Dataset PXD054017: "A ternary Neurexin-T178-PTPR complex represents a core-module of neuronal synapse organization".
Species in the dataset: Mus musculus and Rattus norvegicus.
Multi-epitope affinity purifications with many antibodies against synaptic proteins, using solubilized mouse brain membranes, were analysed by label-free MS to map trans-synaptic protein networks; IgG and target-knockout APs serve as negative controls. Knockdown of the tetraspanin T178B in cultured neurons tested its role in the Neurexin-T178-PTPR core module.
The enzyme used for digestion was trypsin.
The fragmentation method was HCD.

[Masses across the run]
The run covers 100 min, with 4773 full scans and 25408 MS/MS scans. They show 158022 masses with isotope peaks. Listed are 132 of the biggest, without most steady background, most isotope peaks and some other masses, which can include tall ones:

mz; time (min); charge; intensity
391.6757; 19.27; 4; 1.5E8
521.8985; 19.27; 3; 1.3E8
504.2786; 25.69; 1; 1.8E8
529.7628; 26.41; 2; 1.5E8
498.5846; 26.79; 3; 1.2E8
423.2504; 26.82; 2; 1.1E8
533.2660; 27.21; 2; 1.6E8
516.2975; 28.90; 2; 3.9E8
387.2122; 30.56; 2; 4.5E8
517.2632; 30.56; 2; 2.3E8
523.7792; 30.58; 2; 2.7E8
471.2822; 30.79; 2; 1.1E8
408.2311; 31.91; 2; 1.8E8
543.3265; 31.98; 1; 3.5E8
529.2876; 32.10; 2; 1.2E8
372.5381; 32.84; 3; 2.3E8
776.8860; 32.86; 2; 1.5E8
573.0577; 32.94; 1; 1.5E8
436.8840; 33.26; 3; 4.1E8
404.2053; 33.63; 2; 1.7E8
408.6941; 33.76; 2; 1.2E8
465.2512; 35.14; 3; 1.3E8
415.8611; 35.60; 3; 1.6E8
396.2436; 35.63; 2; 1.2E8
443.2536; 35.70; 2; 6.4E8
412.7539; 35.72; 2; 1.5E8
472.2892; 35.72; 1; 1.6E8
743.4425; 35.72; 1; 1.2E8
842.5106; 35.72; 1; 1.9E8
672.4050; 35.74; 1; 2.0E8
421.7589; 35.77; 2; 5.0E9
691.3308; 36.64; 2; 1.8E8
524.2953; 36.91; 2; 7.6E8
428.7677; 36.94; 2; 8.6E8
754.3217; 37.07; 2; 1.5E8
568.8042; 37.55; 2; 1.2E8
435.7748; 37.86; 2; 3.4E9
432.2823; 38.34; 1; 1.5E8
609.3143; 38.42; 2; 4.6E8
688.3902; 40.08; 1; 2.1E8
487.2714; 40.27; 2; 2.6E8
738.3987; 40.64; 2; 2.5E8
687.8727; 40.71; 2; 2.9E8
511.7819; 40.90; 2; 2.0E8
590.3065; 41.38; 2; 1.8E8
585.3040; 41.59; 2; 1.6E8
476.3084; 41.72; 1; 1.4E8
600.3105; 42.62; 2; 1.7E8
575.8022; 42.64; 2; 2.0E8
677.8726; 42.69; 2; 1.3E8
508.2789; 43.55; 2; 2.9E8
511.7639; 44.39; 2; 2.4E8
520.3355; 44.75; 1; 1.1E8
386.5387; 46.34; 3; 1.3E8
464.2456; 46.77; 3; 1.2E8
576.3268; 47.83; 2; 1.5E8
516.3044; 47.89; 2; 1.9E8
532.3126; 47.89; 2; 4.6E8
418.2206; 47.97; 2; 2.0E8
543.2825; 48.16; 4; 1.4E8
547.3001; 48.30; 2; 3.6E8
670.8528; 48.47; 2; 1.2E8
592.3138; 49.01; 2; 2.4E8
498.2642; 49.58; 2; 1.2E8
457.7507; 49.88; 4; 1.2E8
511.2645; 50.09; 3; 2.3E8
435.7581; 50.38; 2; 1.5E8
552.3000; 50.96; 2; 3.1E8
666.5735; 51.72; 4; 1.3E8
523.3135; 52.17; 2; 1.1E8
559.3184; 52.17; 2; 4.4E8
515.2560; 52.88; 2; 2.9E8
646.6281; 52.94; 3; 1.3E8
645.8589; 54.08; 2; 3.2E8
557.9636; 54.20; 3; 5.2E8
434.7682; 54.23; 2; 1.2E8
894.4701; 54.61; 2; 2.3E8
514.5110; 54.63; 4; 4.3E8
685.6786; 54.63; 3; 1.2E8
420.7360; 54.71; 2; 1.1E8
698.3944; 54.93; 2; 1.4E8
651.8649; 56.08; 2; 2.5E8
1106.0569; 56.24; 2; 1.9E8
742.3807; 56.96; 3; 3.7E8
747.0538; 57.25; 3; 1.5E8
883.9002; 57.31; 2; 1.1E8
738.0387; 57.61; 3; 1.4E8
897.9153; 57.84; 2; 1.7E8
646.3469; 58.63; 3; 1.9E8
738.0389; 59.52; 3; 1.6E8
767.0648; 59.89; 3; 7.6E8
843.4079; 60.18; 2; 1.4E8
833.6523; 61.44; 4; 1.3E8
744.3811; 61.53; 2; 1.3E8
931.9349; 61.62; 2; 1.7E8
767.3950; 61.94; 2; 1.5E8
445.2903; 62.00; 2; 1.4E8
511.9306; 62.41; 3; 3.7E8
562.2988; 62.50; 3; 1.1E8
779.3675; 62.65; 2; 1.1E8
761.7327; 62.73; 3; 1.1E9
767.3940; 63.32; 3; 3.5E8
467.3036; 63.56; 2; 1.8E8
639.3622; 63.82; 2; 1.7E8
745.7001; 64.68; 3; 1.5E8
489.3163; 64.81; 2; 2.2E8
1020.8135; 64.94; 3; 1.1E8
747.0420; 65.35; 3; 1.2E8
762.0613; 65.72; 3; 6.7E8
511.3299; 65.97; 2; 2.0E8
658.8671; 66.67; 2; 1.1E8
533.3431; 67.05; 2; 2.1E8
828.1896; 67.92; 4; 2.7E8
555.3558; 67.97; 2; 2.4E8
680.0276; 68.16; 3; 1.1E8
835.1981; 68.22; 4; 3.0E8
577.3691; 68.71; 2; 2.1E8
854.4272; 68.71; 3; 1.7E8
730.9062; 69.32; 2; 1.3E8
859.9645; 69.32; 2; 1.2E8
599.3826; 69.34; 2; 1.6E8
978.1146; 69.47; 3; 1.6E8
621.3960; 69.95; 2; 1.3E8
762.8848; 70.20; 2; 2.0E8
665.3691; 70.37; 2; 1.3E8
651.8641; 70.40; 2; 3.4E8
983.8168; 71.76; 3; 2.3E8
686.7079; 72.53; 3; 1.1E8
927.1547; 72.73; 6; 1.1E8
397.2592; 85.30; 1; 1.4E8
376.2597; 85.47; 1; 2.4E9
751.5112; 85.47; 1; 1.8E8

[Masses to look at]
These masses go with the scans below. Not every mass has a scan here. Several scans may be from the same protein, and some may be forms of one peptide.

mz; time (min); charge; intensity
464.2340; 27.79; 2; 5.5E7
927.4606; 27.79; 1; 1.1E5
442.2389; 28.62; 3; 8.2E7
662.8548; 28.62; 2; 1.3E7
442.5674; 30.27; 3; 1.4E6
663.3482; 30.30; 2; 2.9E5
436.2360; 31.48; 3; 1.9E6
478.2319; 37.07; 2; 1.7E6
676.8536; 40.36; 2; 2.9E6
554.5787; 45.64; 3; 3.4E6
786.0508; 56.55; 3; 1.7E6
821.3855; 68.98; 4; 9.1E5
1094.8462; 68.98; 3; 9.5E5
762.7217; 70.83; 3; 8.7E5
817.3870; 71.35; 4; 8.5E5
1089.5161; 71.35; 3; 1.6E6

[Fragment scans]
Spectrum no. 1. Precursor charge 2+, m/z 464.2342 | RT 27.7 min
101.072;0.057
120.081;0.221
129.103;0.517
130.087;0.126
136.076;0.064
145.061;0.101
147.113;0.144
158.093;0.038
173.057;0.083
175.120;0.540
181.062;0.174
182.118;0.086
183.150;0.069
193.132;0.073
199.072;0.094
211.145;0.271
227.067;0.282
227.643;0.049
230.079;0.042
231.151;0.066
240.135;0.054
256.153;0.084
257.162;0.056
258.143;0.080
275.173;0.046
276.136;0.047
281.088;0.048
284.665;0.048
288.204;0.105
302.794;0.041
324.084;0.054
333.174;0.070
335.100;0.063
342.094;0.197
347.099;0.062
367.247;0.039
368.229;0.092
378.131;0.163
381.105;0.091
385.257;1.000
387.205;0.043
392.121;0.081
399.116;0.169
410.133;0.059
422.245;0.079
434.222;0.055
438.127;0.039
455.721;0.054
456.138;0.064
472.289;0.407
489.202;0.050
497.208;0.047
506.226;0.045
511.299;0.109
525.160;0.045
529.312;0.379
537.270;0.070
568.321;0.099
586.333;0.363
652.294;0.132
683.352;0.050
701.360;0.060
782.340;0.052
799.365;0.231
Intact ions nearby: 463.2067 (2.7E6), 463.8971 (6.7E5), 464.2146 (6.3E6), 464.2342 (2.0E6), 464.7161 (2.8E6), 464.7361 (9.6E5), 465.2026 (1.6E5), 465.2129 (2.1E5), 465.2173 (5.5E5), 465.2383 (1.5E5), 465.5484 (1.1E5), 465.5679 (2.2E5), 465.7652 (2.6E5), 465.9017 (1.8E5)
Plausible peptides:
#1 KFDDFQK (near certain)
Annotated peaks: imm. Q at 101.072 | imm. F at 120.081 | y1-H2O+ at 129.103 | y1-NH3+ at 130.087 | y1+ at 147.113 | y2-H2O+ at 257.162 | y2-NH3+ at 258.143 | y2+ at 275.173 | y3+ at 422.245 | parent-NH3++ at 455.721 | b4-NH3+ at 489.202 | b4+ at 506.226 | y4+ at 537.270 | y5+ at 652.294 | y6-NH3+ at 782.340 | y6+ at 799.365

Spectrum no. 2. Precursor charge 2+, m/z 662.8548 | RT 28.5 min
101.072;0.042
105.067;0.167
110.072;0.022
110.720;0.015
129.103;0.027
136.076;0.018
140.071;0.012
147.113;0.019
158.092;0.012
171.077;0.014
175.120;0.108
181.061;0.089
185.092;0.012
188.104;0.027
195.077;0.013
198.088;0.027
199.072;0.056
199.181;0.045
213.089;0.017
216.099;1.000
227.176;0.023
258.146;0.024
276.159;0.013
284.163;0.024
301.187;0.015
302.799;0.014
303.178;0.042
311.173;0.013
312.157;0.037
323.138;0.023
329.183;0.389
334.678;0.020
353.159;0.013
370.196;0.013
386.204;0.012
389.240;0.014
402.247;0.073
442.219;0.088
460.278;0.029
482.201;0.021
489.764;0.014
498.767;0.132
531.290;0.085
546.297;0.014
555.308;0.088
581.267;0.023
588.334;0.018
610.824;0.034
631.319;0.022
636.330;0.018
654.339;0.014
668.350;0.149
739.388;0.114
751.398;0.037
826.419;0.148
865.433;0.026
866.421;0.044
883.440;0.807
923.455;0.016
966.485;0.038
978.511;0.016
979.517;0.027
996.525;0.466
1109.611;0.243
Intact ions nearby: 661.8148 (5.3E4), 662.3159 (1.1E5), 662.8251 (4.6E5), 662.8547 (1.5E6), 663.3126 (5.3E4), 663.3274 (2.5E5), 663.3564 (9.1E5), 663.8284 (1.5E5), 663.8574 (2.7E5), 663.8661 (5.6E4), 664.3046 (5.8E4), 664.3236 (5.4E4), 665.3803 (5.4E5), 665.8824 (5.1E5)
Plausible peptides:
#1 SQLLGSAHEVQR (near certain)
Annotated peaks: imm. Q at 101.072 | imm. H at 110.072 | y1-NH3+ at 158.092 | y1+ at 175.120 | a2+ at 188.104 | b2-H2O+ at 198.088 | b2-NH3+ at 199.072 | internal LL-CO at 199.181 | b2+ at 216.099 | internal LL at 227.176 | internal LGS at 258.146 | a3+ at 301.187 | y2+ at 303.178 | b3-H2O+ at 311.173 | b3-NH3+ at 312.157 | b3+ at 329.183 | internal GSAH at 353.159 | y6++ at 370.196 | y3+ at 402.247 | y9-H2O++ at 489.764 | y9++ at 498.767 | y4+ at 531.290 | y10-H2O++ at 546.297 | y10++ at 555.308 | y11-NH3++ at 610.824 | parent-NH3++ at 654.339 | y5+ at 668.350 | y6+ at 739.388 | y7+ at 826.419 | y8-H2O+ at 865.433 | y8-NH3+ at 866.421 | y8+ at 883.440 | b9+ at 923.455 | y9-H2O+ at 978.511 | y9+ at 996.525 | y10+ at 1109.611

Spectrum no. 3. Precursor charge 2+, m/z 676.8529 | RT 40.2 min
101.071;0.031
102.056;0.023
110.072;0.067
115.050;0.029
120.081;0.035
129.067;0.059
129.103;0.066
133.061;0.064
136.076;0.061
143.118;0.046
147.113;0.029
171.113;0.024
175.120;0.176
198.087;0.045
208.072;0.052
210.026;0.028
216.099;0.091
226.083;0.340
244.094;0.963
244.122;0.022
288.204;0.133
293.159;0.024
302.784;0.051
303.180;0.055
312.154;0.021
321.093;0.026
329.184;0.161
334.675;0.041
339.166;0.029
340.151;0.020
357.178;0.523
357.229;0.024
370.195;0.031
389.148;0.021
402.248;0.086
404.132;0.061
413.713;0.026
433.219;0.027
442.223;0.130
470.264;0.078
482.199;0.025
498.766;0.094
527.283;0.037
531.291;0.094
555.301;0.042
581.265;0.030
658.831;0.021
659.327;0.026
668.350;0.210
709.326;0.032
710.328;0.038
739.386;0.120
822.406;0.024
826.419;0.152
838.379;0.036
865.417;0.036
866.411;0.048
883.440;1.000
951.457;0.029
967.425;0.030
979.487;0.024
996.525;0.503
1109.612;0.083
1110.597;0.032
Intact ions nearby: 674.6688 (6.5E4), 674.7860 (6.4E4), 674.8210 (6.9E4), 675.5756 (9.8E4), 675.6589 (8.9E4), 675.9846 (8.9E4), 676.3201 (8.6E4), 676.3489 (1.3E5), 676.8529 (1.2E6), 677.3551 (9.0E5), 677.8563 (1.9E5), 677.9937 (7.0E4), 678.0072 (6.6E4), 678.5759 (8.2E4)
Compared with scan 2, this peptide measures about 28.00 Da heavier. The peaks in common include scan 2's y5+, y6+, y6++, y7+, y8+, y9+, y9++ and y10+. Shifted by that mass: scan 2's b2+ to 244.094, b3+ to 357.178, b9+ to 951.457.
Plausible peptides:
#1 [Formyl]-SQLLGSAHEVQR (very likely)
Annotated peaks: imm. Q at 101.071 | imm. E at 102.056 | imm. H at 110.072 | internal LG-CO at 143.118 | internal LG at 171.113 | y1+ at 175.120 | a2+ at 216.099 | b2-H2O+ at 226.083 | b2+ at 244.094 | y2+ at 303.180 | a3+ at 329.184 | b3-H2O+ at 339.166 | b3-NH3+ at 340.151 | b3+ at 357.178 | y6++ at 370.195 | y3+ at 402.248 | y7++ at 413.713 | y8-H2O++ at 433.219 | y8++ at 442.223 | b4+ at 470.264 | y9++ at 498.766 | b5+ at 527.283 | y4+ at 531.291 | y5+ at 668.350 | y6+ at 739.386 | b8+ at 822.406 | y7+ at 826.419 | y8-NH3+ at 866.411 | y8+ at 883.440 | b9+ at 951.457 | y9+ at 996.525 | y10+ at 1109.612

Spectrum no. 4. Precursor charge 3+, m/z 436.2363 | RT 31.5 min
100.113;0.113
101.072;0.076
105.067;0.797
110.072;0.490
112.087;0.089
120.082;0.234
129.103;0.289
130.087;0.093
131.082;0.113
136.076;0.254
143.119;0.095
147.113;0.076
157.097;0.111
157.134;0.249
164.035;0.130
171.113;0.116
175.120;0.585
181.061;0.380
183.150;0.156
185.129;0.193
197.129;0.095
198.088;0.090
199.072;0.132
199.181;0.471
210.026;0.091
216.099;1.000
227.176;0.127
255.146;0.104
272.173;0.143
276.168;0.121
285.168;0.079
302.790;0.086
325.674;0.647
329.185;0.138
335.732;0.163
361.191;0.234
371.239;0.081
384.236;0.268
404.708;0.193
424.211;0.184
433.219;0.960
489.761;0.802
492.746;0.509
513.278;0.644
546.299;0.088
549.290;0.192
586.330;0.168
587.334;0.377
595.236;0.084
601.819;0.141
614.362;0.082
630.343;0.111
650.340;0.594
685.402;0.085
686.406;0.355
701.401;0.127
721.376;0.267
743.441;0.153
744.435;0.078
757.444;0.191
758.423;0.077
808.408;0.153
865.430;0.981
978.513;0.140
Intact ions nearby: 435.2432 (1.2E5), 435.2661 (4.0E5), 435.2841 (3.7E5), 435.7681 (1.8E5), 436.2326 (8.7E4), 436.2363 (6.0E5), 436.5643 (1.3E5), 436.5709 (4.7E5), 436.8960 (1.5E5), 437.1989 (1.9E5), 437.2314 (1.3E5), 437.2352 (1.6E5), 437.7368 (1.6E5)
Plausible peptides: unassigned

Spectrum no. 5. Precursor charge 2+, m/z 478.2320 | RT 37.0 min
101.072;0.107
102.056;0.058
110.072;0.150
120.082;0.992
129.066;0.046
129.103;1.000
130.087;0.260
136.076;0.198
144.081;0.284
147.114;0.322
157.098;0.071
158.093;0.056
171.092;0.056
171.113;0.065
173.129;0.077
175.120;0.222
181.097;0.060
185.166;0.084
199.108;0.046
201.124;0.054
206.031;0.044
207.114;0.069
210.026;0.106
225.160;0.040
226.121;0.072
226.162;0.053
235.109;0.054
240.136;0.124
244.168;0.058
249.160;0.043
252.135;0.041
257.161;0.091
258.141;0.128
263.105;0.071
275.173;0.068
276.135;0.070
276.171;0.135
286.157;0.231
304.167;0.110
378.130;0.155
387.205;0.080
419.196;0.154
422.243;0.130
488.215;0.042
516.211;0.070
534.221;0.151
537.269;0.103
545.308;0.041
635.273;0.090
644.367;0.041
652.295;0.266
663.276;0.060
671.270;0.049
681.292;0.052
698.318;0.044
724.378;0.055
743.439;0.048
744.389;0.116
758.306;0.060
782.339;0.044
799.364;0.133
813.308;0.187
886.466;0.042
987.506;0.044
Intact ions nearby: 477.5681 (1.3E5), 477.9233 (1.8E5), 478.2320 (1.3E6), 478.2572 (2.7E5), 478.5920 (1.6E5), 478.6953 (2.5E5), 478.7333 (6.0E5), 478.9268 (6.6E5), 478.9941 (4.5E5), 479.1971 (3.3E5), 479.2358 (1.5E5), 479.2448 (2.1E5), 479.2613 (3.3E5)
Compared with scan 1, the neutral mass is about 28.00 Da heavier. Shared peaks include that scan's y1+, y2+, y3+, y4+, y5+ and y6+. Shifted by that mass: scan 1's b4+ to 534.221.
Plausible peptides:
#1 [Formyl]-KFDDFQK (very likely)
Annotated peaks: imm. Q at 101.072 | imm. F at 120.082 | a1+ at 129.103 | y1-NH3+ at 130.087 | y1+ at 147.114 | b1+ at 157.098 | internal FD-CO at 235.109 | y2-H2O+ at 257.161 | internal FD at 263.105 | y2+ at 275.173 | internal FQ at 276.135 | a2+ at 276.171 | b2-H2O+ at 286.157 | b2+ at 304.167 | internal FDD at 378.130 | b3+ at 419.196 | y3+ at 422.243 | b4-H2O+ at 516.211 | b4+ at 534.221 | y4+ at 537.269 | y5-NH3+ at 635.273 | y5+ at 652.295 | b5-H2O+ at 663.276 | b5+ at 681.292 | y6-NH3+ at 782.339 | y6+ at 799.364

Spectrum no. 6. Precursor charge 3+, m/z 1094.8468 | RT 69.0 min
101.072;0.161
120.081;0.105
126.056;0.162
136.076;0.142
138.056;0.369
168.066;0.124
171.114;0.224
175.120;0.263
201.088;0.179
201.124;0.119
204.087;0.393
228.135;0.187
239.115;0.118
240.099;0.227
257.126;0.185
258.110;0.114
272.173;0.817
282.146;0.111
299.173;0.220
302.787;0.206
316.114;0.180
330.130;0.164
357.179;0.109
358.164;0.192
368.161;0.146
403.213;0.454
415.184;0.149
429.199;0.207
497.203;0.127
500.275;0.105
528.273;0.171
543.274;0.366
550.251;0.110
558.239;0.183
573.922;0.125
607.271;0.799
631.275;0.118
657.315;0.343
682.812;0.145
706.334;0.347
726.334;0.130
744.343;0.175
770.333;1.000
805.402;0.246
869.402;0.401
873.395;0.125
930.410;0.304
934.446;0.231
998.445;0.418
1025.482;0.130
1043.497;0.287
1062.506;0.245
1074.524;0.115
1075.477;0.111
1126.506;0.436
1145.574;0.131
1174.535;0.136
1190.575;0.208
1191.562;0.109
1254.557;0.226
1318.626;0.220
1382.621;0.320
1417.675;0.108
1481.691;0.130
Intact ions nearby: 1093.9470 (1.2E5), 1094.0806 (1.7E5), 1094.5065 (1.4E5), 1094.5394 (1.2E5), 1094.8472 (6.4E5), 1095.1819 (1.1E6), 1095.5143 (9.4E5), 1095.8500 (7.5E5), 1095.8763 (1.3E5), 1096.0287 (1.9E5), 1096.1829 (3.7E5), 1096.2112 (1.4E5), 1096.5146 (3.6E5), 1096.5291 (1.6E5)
Plausible peptides:
#1 VAEDLESEGLMAEEVQAVQQQEVYGM[Oxidation]MPR (very likely)
Annotated peaks: imm. Q at 101.072 | imm. Y at 136.076 | b2+ at 171.114 | y1+ at 175.120 | internal AE at 201.088 | internal VQ at 228.135 | internal QE-H2O at 240.099 | internal QQ at 257.126 | internal QE at 258.110 | y2+ at 272.173 | b3-H2O+ at 282.146 | internal VQA at 299.173 | internal AED at 316.114 | internal AEE at 330.130 | internal EVQ at 357.179 | internal EDL at 358.164 | y3+ at 403.213 | b4+ at 415.184 | internal AEDL at 429.199 | a5+ at 500.275 | b5+ at 528.273 | y5-CH4SO+ at 543.274 | y4+ at 550.251 | y5+ at 607.271 | b6+ at 657.315 | y11-H2O++ at 682.812 | y6-CH4SO+ at 706.334 | b7-H2O+ at 726.334 | b7+ at 744.343 | y6+ at 770.333 | y7-CH4SO+ at 805.402 | y7+ at 869.402 | b8+ at 873.395 | b9+ at 930.410 | y8-CH4SO+ at 934.446 | y8+ at 998.445 | b10-H2O+ at 1025.482 | b10+ at 1043.497 | y9-CH4SO+ at 1062.506 | y9+ at 1126.506 | b11+ at 1174.535 | y10+ at 1254.557 | y11-CH4SO+ at 1318.626 | y11+ at 1382.621 | y12+ at 1481.691

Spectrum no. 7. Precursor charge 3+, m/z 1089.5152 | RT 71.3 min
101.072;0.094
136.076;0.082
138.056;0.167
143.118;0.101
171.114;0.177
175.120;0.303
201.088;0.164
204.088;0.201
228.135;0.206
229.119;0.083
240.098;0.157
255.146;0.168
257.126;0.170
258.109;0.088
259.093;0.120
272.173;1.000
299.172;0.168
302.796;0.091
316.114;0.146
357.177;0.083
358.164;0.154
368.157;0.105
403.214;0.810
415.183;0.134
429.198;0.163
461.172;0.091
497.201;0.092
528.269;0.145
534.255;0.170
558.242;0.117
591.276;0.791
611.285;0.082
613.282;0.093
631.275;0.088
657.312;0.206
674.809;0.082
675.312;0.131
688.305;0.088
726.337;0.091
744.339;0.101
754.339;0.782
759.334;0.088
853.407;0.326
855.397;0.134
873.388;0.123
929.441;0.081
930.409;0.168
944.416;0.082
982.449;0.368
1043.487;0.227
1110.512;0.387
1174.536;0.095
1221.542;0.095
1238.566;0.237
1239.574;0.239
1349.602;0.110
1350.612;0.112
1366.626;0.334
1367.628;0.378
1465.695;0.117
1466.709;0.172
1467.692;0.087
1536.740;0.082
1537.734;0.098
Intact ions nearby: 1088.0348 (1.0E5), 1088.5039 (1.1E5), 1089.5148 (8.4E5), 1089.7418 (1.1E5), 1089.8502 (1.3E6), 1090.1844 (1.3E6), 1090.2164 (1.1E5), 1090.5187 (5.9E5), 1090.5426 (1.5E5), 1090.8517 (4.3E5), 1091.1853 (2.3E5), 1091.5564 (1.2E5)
Relative to scan 6, the neutral mass is about 15.99 Da lighter. Recurring here: scan 6's b7+, b8+, b9+, b10+, b11+, y1+, y2+ and y3+. Shifted by that mass: that scan's y4+ to 534.255, y5+ to 591.276, y6+ to 754.339, y7+ to 853.407, y8+ to 982.449.
Plausible peptides:
#1 VAEDLESEGLMAEEVQAVQQQEVYGMMPR (near certain)
Annotated peaks: imm. Q at 101.072 | imm. Y at 136.076 | a2+ at 143.118 | b2+ at 171.114 | y1+ at 175.120 | internal AE at 201.088 | internal VQ at 228.135 | internal DL at 229.119 | internal QE-H2O at 240.098 | y2-NH3+ at 255.146 | internal QQ at 257.126 | internal QE at 258.109 | internal EE at 259.093 | y2+ at 272.173 | internal VQA at 299.172 | internal AED at 316.114 | internal EVQ at 357.177 | internal EDL at 358.164 | y3+ at 403.214 | b4+ at 415.183 | internal AEDL at 429.198 | internal MAEE at 461.172 | b5+ at 528.269 | y4+ at 534.255 | y5+ at 591.276 | b6+ at 657.312 | y11-H2O++ at 674.809 | y11-NH3++ at 675.312 | b7-H2O+ at 726.337 | b7+ at 744.339 | y6+ at 754.339 | y7+ at 853.407 | b8+ at 873.388 | b9+ at 930.409 | y8+ at 982.449 | b10+ at 1043.487 | y9+ at 1110.512 | b11+ at 1174.536 | y10-NH3+ at 1221.542 | y10+ at 1238.566 | y10+ iso1 at 1239.574 | y11-NH3+ at 1349.602 | y11-NH3+ iso1 at 1350.612 | y11+ at 1366.626 | y11+ iso1 at 1367.628 | y12+ at 1465.695 | y12+ iso1 at 1466.709 | y13+ at 1536.740 | y13+ iso1 at 1537.734

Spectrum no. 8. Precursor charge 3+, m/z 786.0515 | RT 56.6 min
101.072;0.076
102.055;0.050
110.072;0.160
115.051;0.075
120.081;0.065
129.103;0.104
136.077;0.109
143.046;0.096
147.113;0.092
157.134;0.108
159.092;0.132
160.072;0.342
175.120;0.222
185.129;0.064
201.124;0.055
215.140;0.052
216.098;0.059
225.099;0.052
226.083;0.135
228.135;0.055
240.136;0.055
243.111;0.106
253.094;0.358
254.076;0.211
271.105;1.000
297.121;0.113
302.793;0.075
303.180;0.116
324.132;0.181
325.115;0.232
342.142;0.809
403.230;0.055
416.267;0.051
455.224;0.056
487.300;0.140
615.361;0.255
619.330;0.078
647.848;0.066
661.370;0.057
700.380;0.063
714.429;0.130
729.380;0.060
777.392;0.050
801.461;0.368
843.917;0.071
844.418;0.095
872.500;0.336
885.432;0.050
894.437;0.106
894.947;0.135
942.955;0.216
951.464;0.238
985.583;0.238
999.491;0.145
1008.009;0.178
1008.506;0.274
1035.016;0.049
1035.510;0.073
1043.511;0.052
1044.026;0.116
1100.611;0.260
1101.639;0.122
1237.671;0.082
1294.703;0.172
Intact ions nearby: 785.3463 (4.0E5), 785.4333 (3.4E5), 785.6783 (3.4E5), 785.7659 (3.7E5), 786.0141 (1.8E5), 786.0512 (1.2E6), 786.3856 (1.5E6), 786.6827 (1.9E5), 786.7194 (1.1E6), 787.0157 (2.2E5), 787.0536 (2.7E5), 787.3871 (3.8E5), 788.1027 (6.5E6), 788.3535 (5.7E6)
Plausible peptides:
#1 [Formyl]-NQALNTDNYGHDLASVQALQR (likely)
Annotated peaks: imm. Q at 101.072 | imm. H at 110.072 | a1+ at 115.051 | imm. Y at 136.077 | b1+ at 143.046 | internal AL-CO at 157.134 | y1+ at 175.120 | internal AL at 185.129 | internal NT at 216.098 | internal LN at 228.135 | a2+ at 243.111 | b2-H2O+ at 253.094 | b2-NH3+ at 254.076 | b2+ at 271.105 | y2+ at 303.180 | b3-H2O+ at 324.132 | b3-NH3+ at 325.115 | b3+ at 342.142 | y3+ at 416.267 | b4+ at 455.224 | y4+ at 487.300 | y5+ at 615.361 | y12++ at 647.848 | y6+ at 714.429 | y13++ at 729.380 | y14-H2O++ at 777.392 | y7+ at 801.461 | y15++ at 843.917 | y15++ iso1 at 844.418 | y8+ at 872.500 | y16-H2O++ at 885.432 | y16++ at 894.437 | y17-NH3++ at 942.955 | y17++ at 951.464 | y9+ at 985.583 | y18-NH3++ at 999.491 | y18++ at 1008.009 | y18++ iso1 at 1008.506 | y19-NH3++ at 1035.016 | y19-NH3++ iso1 at 1035.510 | y10+ at 1100.611 | y11+ at 1237.671 | y12+ at 1294.703

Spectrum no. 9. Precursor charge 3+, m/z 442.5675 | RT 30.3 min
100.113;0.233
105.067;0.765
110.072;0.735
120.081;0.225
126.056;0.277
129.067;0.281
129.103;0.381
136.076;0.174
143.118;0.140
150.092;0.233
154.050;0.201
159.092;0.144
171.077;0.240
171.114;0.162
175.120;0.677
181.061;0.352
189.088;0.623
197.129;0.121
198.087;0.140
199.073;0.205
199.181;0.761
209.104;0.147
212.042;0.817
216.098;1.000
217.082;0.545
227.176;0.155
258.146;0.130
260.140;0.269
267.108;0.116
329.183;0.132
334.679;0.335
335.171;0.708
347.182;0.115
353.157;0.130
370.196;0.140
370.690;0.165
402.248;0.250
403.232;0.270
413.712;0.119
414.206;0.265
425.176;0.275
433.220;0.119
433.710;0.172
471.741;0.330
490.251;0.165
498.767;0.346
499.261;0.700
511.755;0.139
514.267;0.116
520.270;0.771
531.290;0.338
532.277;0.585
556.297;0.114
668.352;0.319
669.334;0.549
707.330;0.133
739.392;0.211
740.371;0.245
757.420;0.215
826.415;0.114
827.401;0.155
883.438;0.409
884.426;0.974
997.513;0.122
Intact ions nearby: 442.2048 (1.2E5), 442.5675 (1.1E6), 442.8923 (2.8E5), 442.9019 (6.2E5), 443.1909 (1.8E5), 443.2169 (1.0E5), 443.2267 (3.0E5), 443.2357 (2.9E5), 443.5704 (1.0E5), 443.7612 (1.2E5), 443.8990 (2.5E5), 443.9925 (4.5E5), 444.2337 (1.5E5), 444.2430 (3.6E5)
Compared with scan 2, the neutral mass is about 0.99 Da heavier. The peaks in common include scan 2's b2+, b3+ and y1+. Moved by the same mass, divided by the ion's charge: scan 2's y3+ to 403.232, y4+ to 532.277, y5+ to 669.334, y6+ to 740.371, y6++ to 370.690.
Plausible peptides:
#1 SQLLGSAHEVQ[Deamidated]R (very likely)
Annotated peaks: imm. H at 110.072 | y1+ at 175.120 | b2-H2O+ at 198.087 | b2-NH3+ at 199.073 | b2+ at 216.098 | internal LGS at 258.146 | b3+ at 329.183 | y5++ at 335.171 | internal GSAH at 353.157 | y6++ at 370.690 | y3+ at 403.232 | y7++ at 414.206 | internal SAHE at 425.176 | y8-H2O++ at 433.710 | y9-H2O++ at 490.251 | y9++ at 499.261 | y4-H2O+ at 514.267 | y4+ at 532.277 | y5+ at 669.334 | y6+ at 740.371 | y7+ at 827.401 | y8+ at 884.426 | y9+ at 997.513

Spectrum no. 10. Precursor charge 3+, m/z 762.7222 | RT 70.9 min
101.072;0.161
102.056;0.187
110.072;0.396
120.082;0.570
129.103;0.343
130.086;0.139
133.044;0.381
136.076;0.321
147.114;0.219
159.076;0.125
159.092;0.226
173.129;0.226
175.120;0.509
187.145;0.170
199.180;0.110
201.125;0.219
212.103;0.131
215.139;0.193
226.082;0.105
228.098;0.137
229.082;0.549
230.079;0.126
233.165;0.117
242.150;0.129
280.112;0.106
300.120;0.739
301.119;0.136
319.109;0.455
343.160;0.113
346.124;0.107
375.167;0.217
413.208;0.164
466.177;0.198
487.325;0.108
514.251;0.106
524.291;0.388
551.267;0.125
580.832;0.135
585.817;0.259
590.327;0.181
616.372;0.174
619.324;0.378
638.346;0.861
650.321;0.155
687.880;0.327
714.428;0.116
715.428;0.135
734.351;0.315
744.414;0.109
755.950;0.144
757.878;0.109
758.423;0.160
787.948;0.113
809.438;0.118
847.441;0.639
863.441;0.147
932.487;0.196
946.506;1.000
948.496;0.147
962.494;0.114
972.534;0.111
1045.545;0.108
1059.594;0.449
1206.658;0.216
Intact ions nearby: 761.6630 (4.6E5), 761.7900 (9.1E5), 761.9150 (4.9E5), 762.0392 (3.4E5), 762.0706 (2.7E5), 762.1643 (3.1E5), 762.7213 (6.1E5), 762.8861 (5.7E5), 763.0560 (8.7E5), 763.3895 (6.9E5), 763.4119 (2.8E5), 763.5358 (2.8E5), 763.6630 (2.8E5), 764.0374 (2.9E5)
Plausible peptides:
#1 [Formyl]-EAALTSEEVGADLEQVEVLQK (toss-up)
Annotated peaks: imm. Q at 101.072 | imm. E at 102.056 | y1-H2O+ at 129.103 | y1-NH3+ at 130.086 | y1+ at 147.114 | b2+ at 229.082 | b3+ at 300.120 | b4+ at 413.208 | y4+ at 487.325 | b5+ at 514.251 | y5+ at 616.372 | y6+ at 715.428 | y8+ at 972.534

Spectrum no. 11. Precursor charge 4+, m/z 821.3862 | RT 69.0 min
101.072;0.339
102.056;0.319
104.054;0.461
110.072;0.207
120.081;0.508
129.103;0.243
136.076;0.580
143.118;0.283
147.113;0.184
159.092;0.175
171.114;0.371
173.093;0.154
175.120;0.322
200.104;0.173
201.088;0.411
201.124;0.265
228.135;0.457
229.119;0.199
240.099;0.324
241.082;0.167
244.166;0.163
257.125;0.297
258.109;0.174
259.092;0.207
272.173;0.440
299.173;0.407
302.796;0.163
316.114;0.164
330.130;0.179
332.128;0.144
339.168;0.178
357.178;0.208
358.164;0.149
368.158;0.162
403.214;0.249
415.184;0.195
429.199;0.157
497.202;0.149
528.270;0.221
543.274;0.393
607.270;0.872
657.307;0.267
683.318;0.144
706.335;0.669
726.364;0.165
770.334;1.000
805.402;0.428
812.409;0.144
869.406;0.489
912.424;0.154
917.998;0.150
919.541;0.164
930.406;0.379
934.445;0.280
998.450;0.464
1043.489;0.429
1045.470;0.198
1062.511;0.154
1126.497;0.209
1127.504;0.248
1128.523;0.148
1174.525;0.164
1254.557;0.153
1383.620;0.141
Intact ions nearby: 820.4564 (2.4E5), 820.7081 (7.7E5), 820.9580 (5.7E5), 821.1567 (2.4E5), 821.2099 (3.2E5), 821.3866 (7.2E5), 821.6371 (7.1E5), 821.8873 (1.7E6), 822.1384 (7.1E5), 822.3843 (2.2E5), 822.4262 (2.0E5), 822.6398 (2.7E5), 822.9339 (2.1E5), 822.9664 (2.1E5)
The same neutral mass as scan 6, at another charge and at about the same time. Shared peaks include scan 6's y2+, y3+, y5+, y6+, y7+, y8+, y9+ and y10+.
Plausible peptides:
#1 VAEDLESEGLMAEEVQAVQQQEVYGM[Oxidation]MPR (very likely)
#2 VAEDLESEGLMAEEVQAVQQQEVYGMM[Oxidation]PR (long shot)
Too few site-determining ions to place the modification firmly.
Annotated peaks under the best match: imm. Q at 101.072 | imm. E at 102.056 | imm. M at 104.054 | imm. Y at 136.076 | a2+ at 143.118 | b2+ at 171.114 | internal AE-CO at 173.093 | y1+ at 175.120 | internal QA at 200.104 | internal AE at 201.088 | internal DL-CO at 201.124 | internal VQ at 228.135 | internal DL at 229.119 | internal QE-H2O at 240.099 | internal EE-H2O at 241.082 | internal QQ at 257.125 | internal QE at 258.109 | internal EE at 259.092 | y2+ at 272.173 | internal VQA at 299.173 | internal AED at 316.114 | internal AEE at 330.130 | internal MAE at 332.128 | internal EVQ-H2O at 339.168 | internal EVQ at 357.178 | internal EDL at 358.164 | y3+ at 403.214 | b4+ at 415.184 | internal AEDL at 429.199 | b5+ at 528.270 | y5-CH4SO+ at 543.274 | y5+ at 607.270 | b6+ at 657.307 | y6-CH4SO+ at 706.335 | y6+ at 770.334 | y7-CH4SO+ at 805.402 | y7+ at 869.406 | b9+ at 930.406 | y8-CH4SO+ at 934.445 | y8+ at 998.450 | b10+ at 1043.489 | y9-CH4SO+ at 1062.511 | y9+ at 1126.497 | y9+ iso1 at 1127.504 | b11+ at 1174.525 | y10+ at 1254.557

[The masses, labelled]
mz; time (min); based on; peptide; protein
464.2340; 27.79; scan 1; KFDDFQK; Sptan1
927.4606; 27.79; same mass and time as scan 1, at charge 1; KFDDFQK; Sptan1
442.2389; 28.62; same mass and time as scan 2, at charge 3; SQLLGSAHEVQR; Sptan1
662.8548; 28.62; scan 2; SQLLGSAHEVQR; Sptan1
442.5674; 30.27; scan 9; SQLLGSAHEVQ[Deamidated]R; Sptan1
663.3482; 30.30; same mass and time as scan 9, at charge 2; SQLLGSAHEVQ[Deamidated]R; Sptan1
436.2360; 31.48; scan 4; unlabelled; -
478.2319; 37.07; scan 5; [Formyl]-KFDDFQK; Sptan1
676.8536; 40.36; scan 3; [Formyl]-SQLLGSAHEVQR; Sptan1
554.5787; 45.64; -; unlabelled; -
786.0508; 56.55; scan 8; [Formyl]-NQALNTDNYGHDLASVQALQR (uncertain); Sptan1, if the peptide is right
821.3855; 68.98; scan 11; VAEDLESEGLMAEEVQAVQQQEVYGM[Oxidation]MPR (site uncertain); Sptan1
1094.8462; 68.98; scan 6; VAEDLESEGLMAEEVQAVQQQEVYGM[Oxidation]MPR; Sptan1
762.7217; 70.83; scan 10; [Formyl]-EAALTSEEVGADLEQVEVLQK (only a guess); Sptan1, if the peptide is right
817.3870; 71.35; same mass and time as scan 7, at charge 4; VAEDLESEGLMAEEVQAVQQQEVYGMMPR; Sptan1
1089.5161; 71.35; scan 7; VAEDLESEGLMAEEVQAVQQQEVYGMMPR; Sptan1

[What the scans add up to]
- Scans 1, 2, 3, 5, 6, 7, 9 and 11: 3 peptides of Spectrin alpha chain, non-erythrocytic 1 (Sptan1, P16086, Rattus norvegicus). These scans cover residues 1132-1138, 1153-1181 and 1226-1237 of its 2472 residues. Scans 8 and 10 may belong here too.